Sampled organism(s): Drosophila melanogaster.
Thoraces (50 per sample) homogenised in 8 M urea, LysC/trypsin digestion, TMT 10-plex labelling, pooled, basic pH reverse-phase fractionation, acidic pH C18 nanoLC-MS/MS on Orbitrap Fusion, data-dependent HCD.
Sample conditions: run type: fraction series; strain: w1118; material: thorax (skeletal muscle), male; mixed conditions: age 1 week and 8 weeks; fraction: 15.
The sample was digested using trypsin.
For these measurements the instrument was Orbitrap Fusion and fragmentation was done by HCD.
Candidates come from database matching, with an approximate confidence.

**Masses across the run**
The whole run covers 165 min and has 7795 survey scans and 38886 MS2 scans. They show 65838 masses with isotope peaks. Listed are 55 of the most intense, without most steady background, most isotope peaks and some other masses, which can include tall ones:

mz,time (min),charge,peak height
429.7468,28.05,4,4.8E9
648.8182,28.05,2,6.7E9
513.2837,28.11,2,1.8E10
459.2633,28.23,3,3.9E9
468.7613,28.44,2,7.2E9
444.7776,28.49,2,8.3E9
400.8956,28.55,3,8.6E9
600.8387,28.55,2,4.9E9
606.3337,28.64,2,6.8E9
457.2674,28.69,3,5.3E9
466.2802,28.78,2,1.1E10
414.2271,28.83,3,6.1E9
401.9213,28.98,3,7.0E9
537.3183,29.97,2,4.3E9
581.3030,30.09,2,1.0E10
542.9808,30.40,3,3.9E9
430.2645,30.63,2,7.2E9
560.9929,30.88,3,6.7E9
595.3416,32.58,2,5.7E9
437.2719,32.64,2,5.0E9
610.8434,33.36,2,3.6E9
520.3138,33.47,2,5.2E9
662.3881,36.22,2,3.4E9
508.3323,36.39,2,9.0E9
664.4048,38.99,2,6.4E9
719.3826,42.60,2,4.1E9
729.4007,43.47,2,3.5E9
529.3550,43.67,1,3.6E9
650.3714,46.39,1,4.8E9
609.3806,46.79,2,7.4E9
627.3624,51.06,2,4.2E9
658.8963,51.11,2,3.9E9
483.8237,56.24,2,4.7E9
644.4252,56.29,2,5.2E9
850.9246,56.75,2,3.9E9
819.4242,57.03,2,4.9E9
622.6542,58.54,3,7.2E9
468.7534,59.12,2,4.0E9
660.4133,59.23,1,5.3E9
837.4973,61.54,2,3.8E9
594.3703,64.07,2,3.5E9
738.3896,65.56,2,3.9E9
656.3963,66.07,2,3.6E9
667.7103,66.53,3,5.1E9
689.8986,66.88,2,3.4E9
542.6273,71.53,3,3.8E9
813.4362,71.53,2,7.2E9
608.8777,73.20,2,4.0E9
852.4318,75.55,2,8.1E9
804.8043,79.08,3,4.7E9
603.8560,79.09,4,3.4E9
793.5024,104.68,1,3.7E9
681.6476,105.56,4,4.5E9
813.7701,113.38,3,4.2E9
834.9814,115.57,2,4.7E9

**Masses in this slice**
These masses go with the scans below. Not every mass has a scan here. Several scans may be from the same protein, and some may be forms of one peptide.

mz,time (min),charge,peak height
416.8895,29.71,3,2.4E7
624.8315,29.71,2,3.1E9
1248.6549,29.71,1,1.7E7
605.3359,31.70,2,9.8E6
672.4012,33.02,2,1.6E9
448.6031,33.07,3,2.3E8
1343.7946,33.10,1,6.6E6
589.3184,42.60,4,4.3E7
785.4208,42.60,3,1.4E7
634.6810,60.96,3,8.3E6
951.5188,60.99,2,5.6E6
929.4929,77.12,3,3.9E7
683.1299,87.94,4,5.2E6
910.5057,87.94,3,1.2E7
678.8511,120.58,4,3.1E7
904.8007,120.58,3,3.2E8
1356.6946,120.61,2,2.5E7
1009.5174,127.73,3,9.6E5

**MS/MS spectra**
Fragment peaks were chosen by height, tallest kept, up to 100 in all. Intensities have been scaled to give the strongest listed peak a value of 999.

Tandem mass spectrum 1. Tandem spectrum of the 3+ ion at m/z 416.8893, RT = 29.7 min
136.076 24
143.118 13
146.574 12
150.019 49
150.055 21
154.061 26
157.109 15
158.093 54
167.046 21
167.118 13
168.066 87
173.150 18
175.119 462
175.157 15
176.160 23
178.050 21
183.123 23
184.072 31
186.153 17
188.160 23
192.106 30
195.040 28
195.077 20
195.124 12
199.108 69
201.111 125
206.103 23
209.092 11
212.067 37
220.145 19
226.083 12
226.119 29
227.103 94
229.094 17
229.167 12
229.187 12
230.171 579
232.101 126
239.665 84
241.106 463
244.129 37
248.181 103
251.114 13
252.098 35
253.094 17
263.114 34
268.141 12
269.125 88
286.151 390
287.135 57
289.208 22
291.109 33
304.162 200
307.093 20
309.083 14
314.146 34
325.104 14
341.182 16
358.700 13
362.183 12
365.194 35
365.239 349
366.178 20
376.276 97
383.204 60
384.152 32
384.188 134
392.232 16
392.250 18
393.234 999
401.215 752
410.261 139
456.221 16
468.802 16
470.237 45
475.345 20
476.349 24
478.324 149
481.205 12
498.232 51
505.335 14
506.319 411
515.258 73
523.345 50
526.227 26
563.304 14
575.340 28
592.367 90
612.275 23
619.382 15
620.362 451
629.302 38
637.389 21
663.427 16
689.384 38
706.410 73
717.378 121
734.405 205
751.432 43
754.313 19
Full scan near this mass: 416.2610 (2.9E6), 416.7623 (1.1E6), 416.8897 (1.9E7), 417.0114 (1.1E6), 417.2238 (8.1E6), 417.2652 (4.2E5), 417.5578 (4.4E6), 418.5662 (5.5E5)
Peptide: [TMT6plex]-YINNNPER
Confidence: 99%
Alternatives: nothing close
Peak assignments: 175.119: y_1, 304.162: y_2, 401.215: y_3, 201.111: y_3^2, 515.258: y_4, 629.302: y_5, 393.234: b_1, 506.319: b_2, 620.362: b_3, 734.405: b_4, 157.109: y_1-H2O, 158.093: y_1-NH3, 286.151: y_2-H2O, 287.135: y_2-NH3, 383.204: y_3-H2O, 384.188: y_3-NH3, 192.106: y_3-H2O^2, 498.232: y_4-NH3, 612.275: y_5-NH3, 717.378: b_4-NH3, 365.239: a_1, 478.324: a_2, 592.367: a_3, 706.410: a_4, 199.108: PE-CO internal, 209.092: PE-H2O internal, 227.103: PE internal, 229.094: NN internal, 456.221: INNN internal, 136.076: immonium Y, 230.171: cleaved tag

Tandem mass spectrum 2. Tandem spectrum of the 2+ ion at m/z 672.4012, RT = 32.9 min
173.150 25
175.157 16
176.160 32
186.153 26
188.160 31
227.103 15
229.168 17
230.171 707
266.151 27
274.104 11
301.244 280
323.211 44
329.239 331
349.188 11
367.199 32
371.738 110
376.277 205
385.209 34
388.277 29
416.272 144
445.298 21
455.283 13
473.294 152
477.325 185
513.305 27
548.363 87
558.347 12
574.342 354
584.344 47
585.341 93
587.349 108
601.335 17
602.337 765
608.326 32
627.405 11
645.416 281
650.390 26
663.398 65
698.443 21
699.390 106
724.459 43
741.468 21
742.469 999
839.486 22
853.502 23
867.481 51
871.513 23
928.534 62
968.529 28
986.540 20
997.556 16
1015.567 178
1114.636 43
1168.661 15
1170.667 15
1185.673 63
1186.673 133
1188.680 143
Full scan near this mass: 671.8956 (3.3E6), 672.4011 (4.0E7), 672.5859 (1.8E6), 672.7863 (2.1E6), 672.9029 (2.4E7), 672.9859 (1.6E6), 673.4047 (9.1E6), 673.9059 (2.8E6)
Peptide: [TMT6plex]-VSGEPPATK[TMT6plex]
Confidence: 99%
Alternatives: nothing close
Peak assignments: 376.277: y_1, 477.325: y_2, 548.363: y_3, 645.416: y_4, 323.211: y_4^2, 742.469: y_5, 371.738: y_5^2, 871.513: y_6, 928.534: y_7, 1015.567: y_8, 329.239: b_1, 416.272: b_2, 473.294: b_3, 602.337: b_4, 699.390: b_5, 867.481: b_7, 968.529: b_8, 627.405: y_4-H2O, 724.459: y_5-H2O, 853.502: y_6-H2O, 997.556: y_8-H2O, 455.283: b_3-H2O, 301.244: a_1, 388.277: a_2, 445.298: a_3, 574.342: a_4, 839.486: a_7, 663.398: precursor-H2O^2, 227.103: EP internal, 266.151: PPA internal, 274.104: SGE internal, 367.199: PPAT internal, 230.171: cleaved tag

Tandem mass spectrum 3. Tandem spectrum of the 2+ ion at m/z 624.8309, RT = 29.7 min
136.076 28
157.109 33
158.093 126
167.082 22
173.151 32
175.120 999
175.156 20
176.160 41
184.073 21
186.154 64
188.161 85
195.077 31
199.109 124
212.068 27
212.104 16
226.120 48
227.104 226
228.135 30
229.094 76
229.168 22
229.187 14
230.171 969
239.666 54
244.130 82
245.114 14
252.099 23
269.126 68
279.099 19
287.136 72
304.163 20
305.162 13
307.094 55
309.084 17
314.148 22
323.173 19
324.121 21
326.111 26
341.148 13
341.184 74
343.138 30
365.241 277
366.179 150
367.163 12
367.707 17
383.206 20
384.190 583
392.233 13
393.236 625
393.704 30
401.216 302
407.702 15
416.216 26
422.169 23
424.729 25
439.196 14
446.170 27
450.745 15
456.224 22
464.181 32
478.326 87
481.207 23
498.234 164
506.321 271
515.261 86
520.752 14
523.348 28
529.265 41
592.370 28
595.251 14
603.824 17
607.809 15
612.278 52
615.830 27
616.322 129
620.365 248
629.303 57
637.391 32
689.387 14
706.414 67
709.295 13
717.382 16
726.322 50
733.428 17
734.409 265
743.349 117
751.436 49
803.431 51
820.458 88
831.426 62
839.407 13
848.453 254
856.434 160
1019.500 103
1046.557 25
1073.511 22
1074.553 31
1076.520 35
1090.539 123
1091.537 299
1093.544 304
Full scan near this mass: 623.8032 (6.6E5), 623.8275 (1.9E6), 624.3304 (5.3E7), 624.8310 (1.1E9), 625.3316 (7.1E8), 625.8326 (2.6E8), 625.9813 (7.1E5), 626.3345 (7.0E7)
The same neutral mass as scan 1, in a different charge state and at about the same time. The peaks in common include that scan's b_2, b_3, b_4, y_1, y_2, y_3, y_4 and y_5.
Peptide: [TMT6plex]-YINNNPER
Confidence: 99%
Alternatives: nothing close
Peak assignments: 175.120: y_1, 304.163: y_2, 401.216: y_3, 515.261: y_4, 629.303: y_5, 743.349: y_6, 856.434: y_7, 393.236: b_1, 506.321: b_2, 620.365: b_3, 734.409: b_4, 848.453: b_5, 1074.553: b_7, 157.109: y_1-H2O, 158.093: y_1-NH3, 287.136: y_2-NH3, 383.206: y_3-H2O, 384.190: y_3-NH3, 498.234: y_4-NH3, 612.278: y_5-NH3, 726.322: y_6-NH3, 839.407: y_7-NH3, 717.382: b_4-NH3, 831.426: b_5-NH3, 365.241: a_1, 478.326: a_2, 592.370: a_3, 706.414: a_4, 820.458: a_5, 1046.557: a_7, 615.830: precursor-H2O^2, 616.322: precursor-NH3^2, 199.109: PE-CO internal, 212.104: NP internal, 227.104: PE internal, 228.135: IN internal, 229.094: NN internal, 341.148: NPE internal, 343.138: NNN internal, 456.224: INNN internal, 136.076: immonium Y, 230.171: cleaved tag

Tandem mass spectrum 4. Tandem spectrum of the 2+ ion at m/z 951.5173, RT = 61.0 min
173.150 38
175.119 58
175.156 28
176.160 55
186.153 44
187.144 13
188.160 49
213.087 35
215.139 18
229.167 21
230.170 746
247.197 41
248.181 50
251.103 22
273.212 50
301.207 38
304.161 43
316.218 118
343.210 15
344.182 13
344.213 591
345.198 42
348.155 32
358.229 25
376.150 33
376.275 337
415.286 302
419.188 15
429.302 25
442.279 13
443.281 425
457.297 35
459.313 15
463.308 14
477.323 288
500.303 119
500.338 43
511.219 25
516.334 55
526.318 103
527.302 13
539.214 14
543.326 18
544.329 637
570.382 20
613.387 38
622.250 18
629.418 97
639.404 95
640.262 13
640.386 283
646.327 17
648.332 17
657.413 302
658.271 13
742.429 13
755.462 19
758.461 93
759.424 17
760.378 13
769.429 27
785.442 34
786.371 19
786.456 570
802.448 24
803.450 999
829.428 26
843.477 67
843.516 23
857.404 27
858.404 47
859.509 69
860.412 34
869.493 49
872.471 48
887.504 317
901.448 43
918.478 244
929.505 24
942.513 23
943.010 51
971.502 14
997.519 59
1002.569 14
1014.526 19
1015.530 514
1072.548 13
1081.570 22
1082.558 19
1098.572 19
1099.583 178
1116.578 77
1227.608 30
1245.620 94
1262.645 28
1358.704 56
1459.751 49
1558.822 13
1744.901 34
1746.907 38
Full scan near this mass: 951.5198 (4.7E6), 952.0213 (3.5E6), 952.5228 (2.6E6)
Peptide: [TMT6plex]-NVTIETPDYYTK[TMT6plex]
Confidence: 99%
Alternatives: nothing close
Peak assignments: 376.275: y_1, 477.323: y_2, 640.386: y_3, 803.450: y_4, 918.478: y_5, 1015.530: y_6, 1116.578: y_7, 1245.620: y_8, 1358.704: y_9, 1459.751: y_10, 1558.822: y_11, 344.213: b_1, 443.281: b_2, 544.329: b_3, 657.413: b_4, 786.456: b_5, 887.504: b_6, 1099.583: b_8, 1262.645: b_9, 459.313: y_2-H2O, 785.442: y_4-H2O, 901.448: y_5-NH3, 997.519: y_6-H2O, 1098.572: y_7-H2O, 1227.608: y_8-H2O, 526.318: b_3-H2O, 527.302: b_3-NH3, 639.404: b_4-H2O, 769.429: b_5-NH3, 869.493: b_6-H2O, 1081.570: b_8-H2O, 1082.558: b_8-NH3, 316.218: a_1, 415.286: a_2, 516.334: a_3, 629.418: a_4, 758.461: a_5, 859.509: a_6, 942.513: precursor-H2O^2, 943.010: precursor-NH3^2, 187.144: TI-CO internal, 213.087: PD internal, 215.139: TI internal, 344.182: TIE internal, 376.150: PDY internal, 539.214: PDYY internal, 640.262: PDYYT internal, 230.170: cleaved tag

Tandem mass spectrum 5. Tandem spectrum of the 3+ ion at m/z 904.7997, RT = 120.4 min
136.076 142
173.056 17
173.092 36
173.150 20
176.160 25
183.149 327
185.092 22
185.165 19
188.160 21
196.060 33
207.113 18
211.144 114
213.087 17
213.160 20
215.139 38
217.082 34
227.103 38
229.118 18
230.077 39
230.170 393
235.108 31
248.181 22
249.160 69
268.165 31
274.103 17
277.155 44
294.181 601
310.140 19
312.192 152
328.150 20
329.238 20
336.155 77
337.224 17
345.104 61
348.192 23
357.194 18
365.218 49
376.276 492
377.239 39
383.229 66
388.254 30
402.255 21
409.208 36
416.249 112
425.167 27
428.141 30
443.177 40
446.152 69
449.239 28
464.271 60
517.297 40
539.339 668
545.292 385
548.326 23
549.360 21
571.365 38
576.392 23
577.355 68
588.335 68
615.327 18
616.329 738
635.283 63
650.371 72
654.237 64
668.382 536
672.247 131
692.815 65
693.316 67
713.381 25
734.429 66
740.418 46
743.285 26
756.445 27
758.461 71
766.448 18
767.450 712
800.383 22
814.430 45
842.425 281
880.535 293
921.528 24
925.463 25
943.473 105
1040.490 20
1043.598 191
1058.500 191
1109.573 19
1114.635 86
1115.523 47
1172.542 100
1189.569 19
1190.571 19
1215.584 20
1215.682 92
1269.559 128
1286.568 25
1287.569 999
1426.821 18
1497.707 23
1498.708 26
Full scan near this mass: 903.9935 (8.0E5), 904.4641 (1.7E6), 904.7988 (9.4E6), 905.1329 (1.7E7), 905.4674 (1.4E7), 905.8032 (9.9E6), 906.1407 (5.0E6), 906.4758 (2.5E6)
Peptide: [TMT6plex]-WEAPETDGGDPITAYIVEYK[TMT6plex]
Confidence: 99%
Alternatives: nothing close
Peak assignments: 376.276: y_1, 539.339: y_2, 668.382: y_3, 767.450: y_4, 880.535: y_5, 1043.598: y_6, 1114.635: y_7, 1215.682: y_8, 416.249: b_1, 545.292: b_2, 616.329: b_3, 713.381: b_4, 842.425: b_5, 943.473: b_6, 1058.500: b_7, 1115.523: b_8, 1172.542: b_9, 1287.569: b_10, 1497.707: b_12, 650.371: y_3-H2O, 925.463: b_6-H2O, 1040.490: b_7-H2O, 1269.559: b_10-H2O, 388.254: a_1, 517.297: a_2, 588.335: a_3, 814.430: a_5, 173.056: DG internal, 173.092: TA internal, 183.149: PI-CO internal, 185.092: DP-CO internal, 185.165: IV-CO internal, 207.113: AY-CO internal, 211.144: PI internal, 213.087: DP internal, 213.160: IV internal, 215.139: IT internal, 217.082: TD internal, 227.103: PE internal, 229.118: VE internal, 230.077: DGG internal, 235.108: AY internal, 249.160: YI-CO internal, 274.103: TDG internal, 277.155: YI internal, 294.181: PIT-H2O internal, 310.140: PET-H2O internal, 312.192: PIT internal, 328.150: PET internal, 336.155: TAY internal, 345.104: DGGD internal, 348.192: AYI internal, 383.229: PITA internal, 443.177: PETD internal, 449.239: ITAY internal, 136.076: immonium Y, 230.170: cleaved tag, 1498.708: b_12 13C

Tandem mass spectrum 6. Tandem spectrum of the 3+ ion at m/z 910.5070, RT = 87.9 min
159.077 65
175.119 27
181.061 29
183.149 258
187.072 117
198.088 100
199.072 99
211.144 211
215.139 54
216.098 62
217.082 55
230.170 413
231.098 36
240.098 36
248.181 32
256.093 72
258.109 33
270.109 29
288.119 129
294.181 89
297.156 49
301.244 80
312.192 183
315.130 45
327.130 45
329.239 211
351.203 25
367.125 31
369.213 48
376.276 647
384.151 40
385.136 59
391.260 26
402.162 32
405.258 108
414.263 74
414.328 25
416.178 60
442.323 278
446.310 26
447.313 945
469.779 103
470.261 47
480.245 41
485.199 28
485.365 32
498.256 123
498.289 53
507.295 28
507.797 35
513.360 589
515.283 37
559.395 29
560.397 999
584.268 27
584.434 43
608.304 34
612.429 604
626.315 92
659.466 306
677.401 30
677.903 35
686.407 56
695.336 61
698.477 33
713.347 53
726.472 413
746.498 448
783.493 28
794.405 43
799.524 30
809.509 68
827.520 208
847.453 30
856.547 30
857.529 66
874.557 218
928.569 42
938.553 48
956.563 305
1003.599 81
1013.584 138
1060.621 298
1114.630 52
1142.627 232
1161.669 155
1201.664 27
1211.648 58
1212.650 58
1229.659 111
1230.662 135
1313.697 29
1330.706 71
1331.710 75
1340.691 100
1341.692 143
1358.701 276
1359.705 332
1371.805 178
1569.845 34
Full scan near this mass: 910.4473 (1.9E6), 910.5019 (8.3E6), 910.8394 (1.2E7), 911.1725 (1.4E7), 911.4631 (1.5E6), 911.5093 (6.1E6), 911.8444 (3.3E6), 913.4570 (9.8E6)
Peptide: [TMT6plex]-VLAVNTEGESEPLTGEQSVIAK[TMT6plex]
Confidence: 99%
Alternatives: nothing close
Peak assignments: 376.276: y_1, 447.313: y_2, 560.397: y_3, 659.466: y_4, 746.498: y_5, 874.557: y_6, 1003.599: y_7, 1060.621: y_8, 1161.669: y_9, 1371.805: y_11, 686.407: y_11^2, 329.239: b_1, 442.323: b_2, 513.360: b_3, 612.429: b_4, 726.472: b_5, 827.520: b_6, 956.563: b_7, 1013.584: b_8, 1142.627: b_9, 1229.659: b_10, 1358.701: b_11, 856.547: y_6-H2O, 857.529: y_6-NH3, 677.401: y_11-H2O^2, 809.509: b_6-H2O, 938.553: b_7-H2O, 1211.648: b_10-H2O, 1340.691: b_11-H2O, 301.244: a_1, 414.328: a_2, 485.365: a_3, 584.434: a_4, 698.477: a_5, 799.524: a_6, 928.569: a_7, 1114.630: a_9, 1201.664: a_10, 1330.706: a_11, 159.077: TG internal, 183.149: PL-CO internal, 187.072: EG internal, 198.088: NT-H2O internal, 199.072: ES-H2O internal, 211.144: PL internal, 215.139: LT internal, 216.098: NT internal, 217.082: ES internal, 231.098: TE internal, 240.098: EQ-H2O internal, 258.109: EQ internal, 270.109: TEG-H2O internal, 288.119: TEG internal, 294.181: PLT-H2O internal, 312.192: PLT internal, 315.130: GEQ internal, 369.213: PLTG internal, 402.162: NTEG internal, 416.178: TGEQ internal, 498.256: PLTGE internal, 626.315: PLTGEQ internal, 230.170: cleaved tag, 677.903: y_11-H2O^2 13C, 1212.650: b_10-H2O 13C, 1230.662: b_10 13C, 1331.710: a_11 13C, 1341.692: b_11-H2O 13C, 1359.705: b_11 13C

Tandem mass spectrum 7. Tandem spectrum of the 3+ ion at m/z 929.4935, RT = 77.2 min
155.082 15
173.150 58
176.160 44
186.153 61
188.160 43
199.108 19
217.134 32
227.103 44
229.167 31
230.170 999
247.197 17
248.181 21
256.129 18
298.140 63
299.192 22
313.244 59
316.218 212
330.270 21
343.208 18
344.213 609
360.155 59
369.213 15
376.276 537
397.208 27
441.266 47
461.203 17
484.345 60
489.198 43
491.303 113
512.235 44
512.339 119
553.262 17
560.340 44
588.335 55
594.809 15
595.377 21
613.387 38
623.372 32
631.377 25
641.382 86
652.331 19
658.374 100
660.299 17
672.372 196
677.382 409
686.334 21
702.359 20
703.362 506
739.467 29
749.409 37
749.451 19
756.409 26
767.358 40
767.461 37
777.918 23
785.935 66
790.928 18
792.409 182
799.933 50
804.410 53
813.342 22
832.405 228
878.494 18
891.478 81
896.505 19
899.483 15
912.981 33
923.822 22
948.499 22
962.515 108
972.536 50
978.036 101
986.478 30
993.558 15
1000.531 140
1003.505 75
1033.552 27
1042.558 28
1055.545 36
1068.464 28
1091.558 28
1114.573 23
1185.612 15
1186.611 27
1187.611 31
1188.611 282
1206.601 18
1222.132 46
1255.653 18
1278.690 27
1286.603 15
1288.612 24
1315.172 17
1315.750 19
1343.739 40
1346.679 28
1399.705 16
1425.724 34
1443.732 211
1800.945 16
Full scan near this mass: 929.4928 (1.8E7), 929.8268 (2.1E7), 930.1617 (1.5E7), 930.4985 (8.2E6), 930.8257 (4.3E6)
Peptide: [TMT6plex]-NPFDEPGK[TMT6plex]PGTPEAVDWDK[TMT6plex]
Confidence: 99%
Alternatives: nothing close
Peak assignments: 376.276: y_1, 491.303: y_2, 677.382: y_3, 792.409: y_4, 891.478: y_5, 962.515: y_6, 1091.558: y_7, 1188.611: y_8, 594.809: y_8^2, 1346.679: y_10, 1443.732: y_11, 978.036: y_14^2, 1042.558: y_15^2, 1222.132: y_18^2, 344.213: b_1, 441.266: b_2, 588.335: b_3, 703.362: b_4, 832.405: b_5, 986.478: b_7, 1343.739: b_8, 672.372: b_8^2, 749.409: b_10^2, 799.933: b_11^2, 912.981: b_13^2, 948.499: b_14^2, 1055.545: b_16^2, 1425.724: y_11-H2O, 1033.552: y_15-H2O^2, 686.334: b_4-NH3, 790.928: b_11-H2O^2, 316.218: a_1, 560.340: a_3, 804.410: a_5, 1315.750: a_8, 923.822: precursor-NH3^3, 155.082: PG internal, 199.108: TP internal, 227.103: EP internal, 256.129: PGT internal, 298.140: PEA internal, 360.155: PFD internal, 397.208: PEAV internal, 489.198: PFDE internal, 512.235: PEAVD internal, 512.339: PGK[TMT6plex] internal, 553.262: PGTPEA internal, 613.387: K[TMT6plex]PGT internal, 641.382: EPGK[TMT6plex] internal, 767.461: PGK[TMT6plex]PGT internal, 230.170: cleaved tag

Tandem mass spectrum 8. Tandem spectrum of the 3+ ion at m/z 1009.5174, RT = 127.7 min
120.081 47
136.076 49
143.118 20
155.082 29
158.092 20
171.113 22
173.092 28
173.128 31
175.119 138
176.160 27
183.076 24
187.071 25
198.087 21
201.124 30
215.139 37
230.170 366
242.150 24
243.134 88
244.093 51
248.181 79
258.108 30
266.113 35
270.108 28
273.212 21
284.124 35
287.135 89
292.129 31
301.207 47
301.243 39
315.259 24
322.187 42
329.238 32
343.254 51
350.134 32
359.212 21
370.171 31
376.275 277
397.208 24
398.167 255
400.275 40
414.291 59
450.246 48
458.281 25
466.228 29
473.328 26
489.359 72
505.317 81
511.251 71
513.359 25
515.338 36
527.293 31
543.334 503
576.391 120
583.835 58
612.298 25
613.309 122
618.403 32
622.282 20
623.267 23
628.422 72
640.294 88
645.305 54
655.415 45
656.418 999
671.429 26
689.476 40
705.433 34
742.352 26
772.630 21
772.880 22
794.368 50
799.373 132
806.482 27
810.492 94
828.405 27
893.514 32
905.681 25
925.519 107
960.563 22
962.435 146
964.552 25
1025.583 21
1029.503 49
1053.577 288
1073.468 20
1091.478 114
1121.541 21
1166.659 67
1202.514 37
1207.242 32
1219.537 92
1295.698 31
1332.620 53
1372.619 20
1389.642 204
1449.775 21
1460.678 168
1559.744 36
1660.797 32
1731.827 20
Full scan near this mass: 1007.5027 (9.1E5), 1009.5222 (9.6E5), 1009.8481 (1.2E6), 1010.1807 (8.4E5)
Peptide: [TMT6plex]-ALEIPGDQLEATVAGLQEYGEYQFR
Confidence: 99%
Alternatives: nothing close
Peak assignments: 175.119: y_1, 322.187: y_2, 450.246: y_3, 613.309: y_4, 742.352: y_5, 799.373: y_6, 962.435: y_7, 1091.478: y_8, 1219.537: y_9, 1332.620: y_10, 1389.642: y_11, 1460.678: y_12, 1559.744: y_13, 1660.797: y_14, 1731.827: y_15, 301.207: b_1, 414.291: b_2, 543.334: b_3, 656.418: b_4, 810.492: b_6, 925.519: b_7, 1053.577: b_8, 1166.659: b_9, 1295.698: b_10, 158.092: y_1-NH3, 1073.468: y_8-H2O, 1202.514: y_9-NH3, 1372.619: y_11-NH3, 1449.775: b_12-H2O, 273.212: a_1, 515.338: a_3, 628.422: a_4, 1025.583: a_8, 143.118: VA-CO internal, 155.082: PG internal, 171.113: VA internal, 173.092: AT internal, 173.128: TV-CO internal, 187.071: GE internal, 201.124: TV internal, 215.139: LE-CO internal, 242.150: QL internal, 243.134: LE internal, 244.093: DQ internal, 258.108: QE internal, 270.108: PGD internal, 292.129: YQ internal, 350.134: EYG internal, 397.208: EIPG internal, 398.167: PGDQ internal, 511.251: PGDQL internal, 640.294: PGDQLE internal, 120.081: immonium F, 136.076: immonium Y, 230.170: cleaved tag

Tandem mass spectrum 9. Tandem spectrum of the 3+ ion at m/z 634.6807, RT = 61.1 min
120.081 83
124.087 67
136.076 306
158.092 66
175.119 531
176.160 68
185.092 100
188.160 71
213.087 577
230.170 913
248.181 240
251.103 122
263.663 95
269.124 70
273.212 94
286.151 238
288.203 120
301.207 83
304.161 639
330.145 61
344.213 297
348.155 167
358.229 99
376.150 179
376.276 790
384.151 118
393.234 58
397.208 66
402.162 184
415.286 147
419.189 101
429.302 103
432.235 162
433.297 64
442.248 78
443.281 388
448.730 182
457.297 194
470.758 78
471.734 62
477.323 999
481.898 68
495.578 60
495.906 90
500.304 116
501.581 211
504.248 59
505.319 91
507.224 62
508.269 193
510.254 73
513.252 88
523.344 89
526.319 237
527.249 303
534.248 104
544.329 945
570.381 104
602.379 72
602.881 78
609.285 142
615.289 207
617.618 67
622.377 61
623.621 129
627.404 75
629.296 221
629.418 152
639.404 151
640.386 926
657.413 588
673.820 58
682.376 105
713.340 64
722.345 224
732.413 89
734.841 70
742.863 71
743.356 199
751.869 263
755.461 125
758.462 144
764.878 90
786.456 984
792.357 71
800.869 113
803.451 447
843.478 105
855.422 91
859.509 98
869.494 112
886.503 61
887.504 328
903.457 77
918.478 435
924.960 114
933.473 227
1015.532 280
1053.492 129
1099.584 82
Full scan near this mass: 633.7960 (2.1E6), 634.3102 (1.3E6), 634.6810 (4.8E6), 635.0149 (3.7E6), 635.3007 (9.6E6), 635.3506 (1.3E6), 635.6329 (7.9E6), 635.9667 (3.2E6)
The same neutral mass as scan 4, in a different charge state and at about the same time. Shared peaks include that scan's b_6, b_8, y_1, y_2, y_3, y_4, y_5 and y_6.
Peptide: [TMT6plex]-NVTIETPDYYTK[TMT6plex]
Confidence: 99%
Alternatives: nothing close
Peak assignments: 376.276: y_1, 477.323: y_2, 640.386: y_3, 803.451: y_4, 918.478: y_5, 1015.532: y_6, 508.269: y_6^2, 344.213: b_1, 443.281: b_2, 544.329: b_3, 657.413: b_4, 786.456: b_5, 887.504: b_6, 1099.584: b_8, 622.377: y_3-H2O, 526.319: b_3-H2O, 639.404: b_4-H2O, 869.494: b_6-H2O, 415.286: a_2, 629.418: a_4, 758.462: a_5, 859.509: a_6, 185.092: PD-CO internal, 213.087: PD internal, 376.150: PDY internal, 136.076: immonium Y, 230.170: cleaved tag

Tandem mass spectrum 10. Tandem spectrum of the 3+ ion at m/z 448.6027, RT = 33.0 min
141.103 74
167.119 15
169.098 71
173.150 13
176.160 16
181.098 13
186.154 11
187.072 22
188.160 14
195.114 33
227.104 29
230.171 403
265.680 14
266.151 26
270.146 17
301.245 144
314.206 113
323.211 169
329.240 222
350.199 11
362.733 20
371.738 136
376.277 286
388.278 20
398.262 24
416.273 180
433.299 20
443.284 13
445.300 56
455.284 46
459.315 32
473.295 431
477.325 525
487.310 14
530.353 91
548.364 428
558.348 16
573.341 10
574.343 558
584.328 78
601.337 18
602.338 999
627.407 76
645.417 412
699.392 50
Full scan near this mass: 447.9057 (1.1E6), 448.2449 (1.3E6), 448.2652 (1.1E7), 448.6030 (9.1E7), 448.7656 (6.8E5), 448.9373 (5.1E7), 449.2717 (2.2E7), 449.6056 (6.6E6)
Same neutral mass as scan 2, in a different charge state and at about the same time. The peaks in common include that scan's b_4, b_5, y_1, y_2, y_3, y_4, y_4^2 and y_5^2.
Peptide: [TMT6plex]-VSGEPPATK[TMT6plex]
Confidence: 99%
Alternatives: nothing close
Peak assignments: 376.277: y_1, 477.325: y_2, 548.364: y_3, 645.417: y_4, 323.211: y_4^2, 371.738: y_5^2, 329.240: b_1, 416.273: b_2, 473.295: b_3, 602.338: b_4, 699.392: b_5, 459.315: y_2-H2O, 530.353: y_3-H2O, 265.680: y_3-H2O^2, 627.407: y_4-H2O, 314.206: y_4-H2O^2, 362.733: y_5-H2O^2, 398.262: b_2-H2O, 455.284: b_3-H2O, 584.328: b_4-H2O, 301.245: a_1, 388.278: a_2, 445.300: a_3, 574.343: a_4, 141.103: PA-CO internal, 167.119: PP-CO internal, 169.098: PA internal, 187.072: GE internal, 195.114: PP internal, 227.104: EP internal, 266.151: PPA internal, 270.146: PAT internal, 230.171: cleaved tag

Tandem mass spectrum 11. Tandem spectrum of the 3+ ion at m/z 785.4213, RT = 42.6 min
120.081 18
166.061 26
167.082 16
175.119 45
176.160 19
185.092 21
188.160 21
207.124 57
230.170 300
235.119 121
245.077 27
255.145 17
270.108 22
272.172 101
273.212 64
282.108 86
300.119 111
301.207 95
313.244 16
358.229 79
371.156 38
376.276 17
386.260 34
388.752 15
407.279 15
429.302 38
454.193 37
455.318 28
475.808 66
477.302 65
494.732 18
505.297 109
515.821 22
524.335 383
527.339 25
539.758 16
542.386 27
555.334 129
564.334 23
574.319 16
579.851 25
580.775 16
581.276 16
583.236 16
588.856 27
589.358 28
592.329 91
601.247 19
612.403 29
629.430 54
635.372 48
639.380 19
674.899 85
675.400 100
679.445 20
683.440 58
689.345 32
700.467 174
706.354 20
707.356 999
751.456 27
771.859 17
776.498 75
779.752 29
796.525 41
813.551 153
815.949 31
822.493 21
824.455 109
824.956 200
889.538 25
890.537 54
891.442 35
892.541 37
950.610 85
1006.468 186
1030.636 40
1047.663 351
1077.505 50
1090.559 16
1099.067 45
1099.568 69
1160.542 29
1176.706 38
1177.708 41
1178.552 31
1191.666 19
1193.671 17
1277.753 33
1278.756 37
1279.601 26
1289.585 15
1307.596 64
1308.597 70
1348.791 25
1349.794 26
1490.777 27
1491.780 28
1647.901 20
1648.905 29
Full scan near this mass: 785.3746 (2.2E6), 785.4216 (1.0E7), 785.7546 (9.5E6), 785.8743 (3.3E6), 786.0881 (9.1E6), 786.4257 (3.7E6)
Peptide: [TMT6plex]-AGFSDPSDATEPHLAK[TMT6plex]PR
Confidence: 99%
Alternatives: nothing close
Peak assignments: 175.119: y_1, 272.172: y_2, 629.430: y_3, 700.467: y_4, 813.551: y_5, 407.279: y_5^2, 950.610: y_6, 475.808: y_6^2, 1047.663: y_7, 524.335: y_7^2, 1176.706: y_8, 588.856: y_8^2, 1277.753: y_9, 639.380: y_9^2, 1348.791: y_10, 674.899: y_10^2, 1647.901: y_13, 824.455: y_13^2, 301.207: b_1, 358.229: b_2, 505.297: b_3, 592.329: b_4, 707.356: b_5, 891.442: b_7, 1006.468: b_8, 1077.505: b_9, 1178.552: b_10, 1307.596: b_11, 255.145: y_2-NH3, 612.403: y_3-NH3, 683.440: y_4-NH3, 796.525: y_5-NH3, 1030.636: y_7-NH3, 515.821: y_7-NH3^2, 579.851: y_8-H2O^2, 815.949: y_13-NH3^2, 574.319: b_4-H2O, 689.345: b_5-H2O, 1160.542: b_10-H2O, 1289.585: b_11-H2O, 273.212: a_1, 477.302: a_3, 564.334: a_4, 1279.601: a_11, 779.752: precursor-NH3^3, 167.082: PS-H2O internal, 185.092: PS internal, 207.124: PH-CO internal, 235.119: PH internal, 282.108: SDP-H2O internal, 300.119: SDP internal, 371.156: PSDA internal, 429.302: AK[TMT6plex] internal, 455.318: K[TMT6plex]P internal, 542.386: LAK[TMT6plex] internal, 601.247: PSDATE internal, 679.445: HLAK[TMT6plex] internal, 776.498: PHLAK[TMT6plex] internal, 120.081: immonium F, 230.170: cleaved tag, 589.358: y_8^2 13C, 675.400: y_10^2 13C, 824.956: y_13^2 13C, 1177.708: y_8 13C, 1278.756: y_9 13C, 1308.597: b_11 13C, 1349.794: y_10 13C, 1648.905: y_13 13C

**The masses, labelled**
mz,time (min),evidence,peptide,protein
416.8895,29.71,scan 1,[TMT6plex]-YINNNPER,"Bent, isoform F (D1YSG0)"
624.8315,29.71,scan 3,[TMT6plex]-YINNNPER,"Bent, isoform F (D1YSG0)"
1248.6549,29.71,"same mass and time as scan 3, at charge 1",[TMT6plex]-YINNNPER,"Bent, isoform F (D1YSG0)"
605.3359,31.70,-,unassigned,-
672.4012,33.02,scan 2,[TMT6plex]-VSGEPPATK[TMT6plex],"Bent, isoform F (D1YSG0)"
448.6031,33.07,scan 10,[TMT6plex]-VSGEPPATK[TMT6plex],"Bent, isoform F (D1YSG0)"
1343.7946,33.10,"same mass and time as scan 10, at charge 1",[TMT6plex]-VSGEPPATK[TMT6plex],"Bent, isoform F (D1YSG0)"
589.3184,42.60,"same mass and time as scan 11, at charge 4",[TMT6plex]-AGFSDPSDATEPHLAK[TMT6plex]PR,"Bent, isoform F (D1YSG0)"
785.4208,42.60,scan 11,[TMT6plex]-AGFSDPSDATEPHLAK[TMT6plex]PR,"Bent, isoform F (D1YSG0)"
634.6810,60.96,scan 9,[TMT6plex]-NVTIETPDYYTK[TMT6plex],"Bent, isoform F (D1YSG0)"
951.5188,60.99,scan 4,[TMT6plex]-NVTIETPDYYTK[TMT6plex],"Bent, isoform F (D1YSG0)"
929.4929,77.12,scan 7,[TMT6plex]-NPFDEPGK[TMT6plex]PGTPEAVDWDK[TMT6plex],"Bent, isoform F (D1YSG0)"
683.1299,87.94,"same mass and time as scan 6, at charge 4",[TMT6plex]-VLAVNTEGESEPLTGEQSVIAK[TMT6plex],"Bent, isoform F (D1YSG0)"
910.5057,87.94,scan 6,[TMT6plex]-VLAVNTEGESEPLTGEQSVIAK[TMT6plex],"Bent, isoform F (D1YSG0)"
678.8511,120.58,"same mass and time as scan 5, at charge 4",[TMT6plex]-WEAPETDGGDPITAYIVEYK[TMT6plex],"Bent, isoform F (D1YSG0)"
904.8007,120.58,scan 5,[TMT6plex]-WEAPETDGGDPITAYIVEYK[TMT6plex],"Bent, isoform F (D1YSG0)"
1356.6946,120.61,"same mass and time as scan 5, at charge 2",[TMT6plex]-WEAPETDGGDPITAYIVEYK[TMT6plex],"Bent, isoform F (D1YSG0)"
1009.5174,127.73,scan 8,[TMT6plex]-ALEIPGDQLEATVAGLQEYGEYQFR,"Bent, isoform F (D1YSG0)"

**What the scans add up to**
- Scans 1, 2, 3, 4, 5, 6, 7, 8, 9, 10 and 11: 8 peptides of Bent, isoform F (bt, D1YSG0). These scans cover residues 2223-2242, 2850-2874, 3181-3198, 4114-4122, 4258-4298, 4448-4455 and 4731-4742 of its 8933 residues.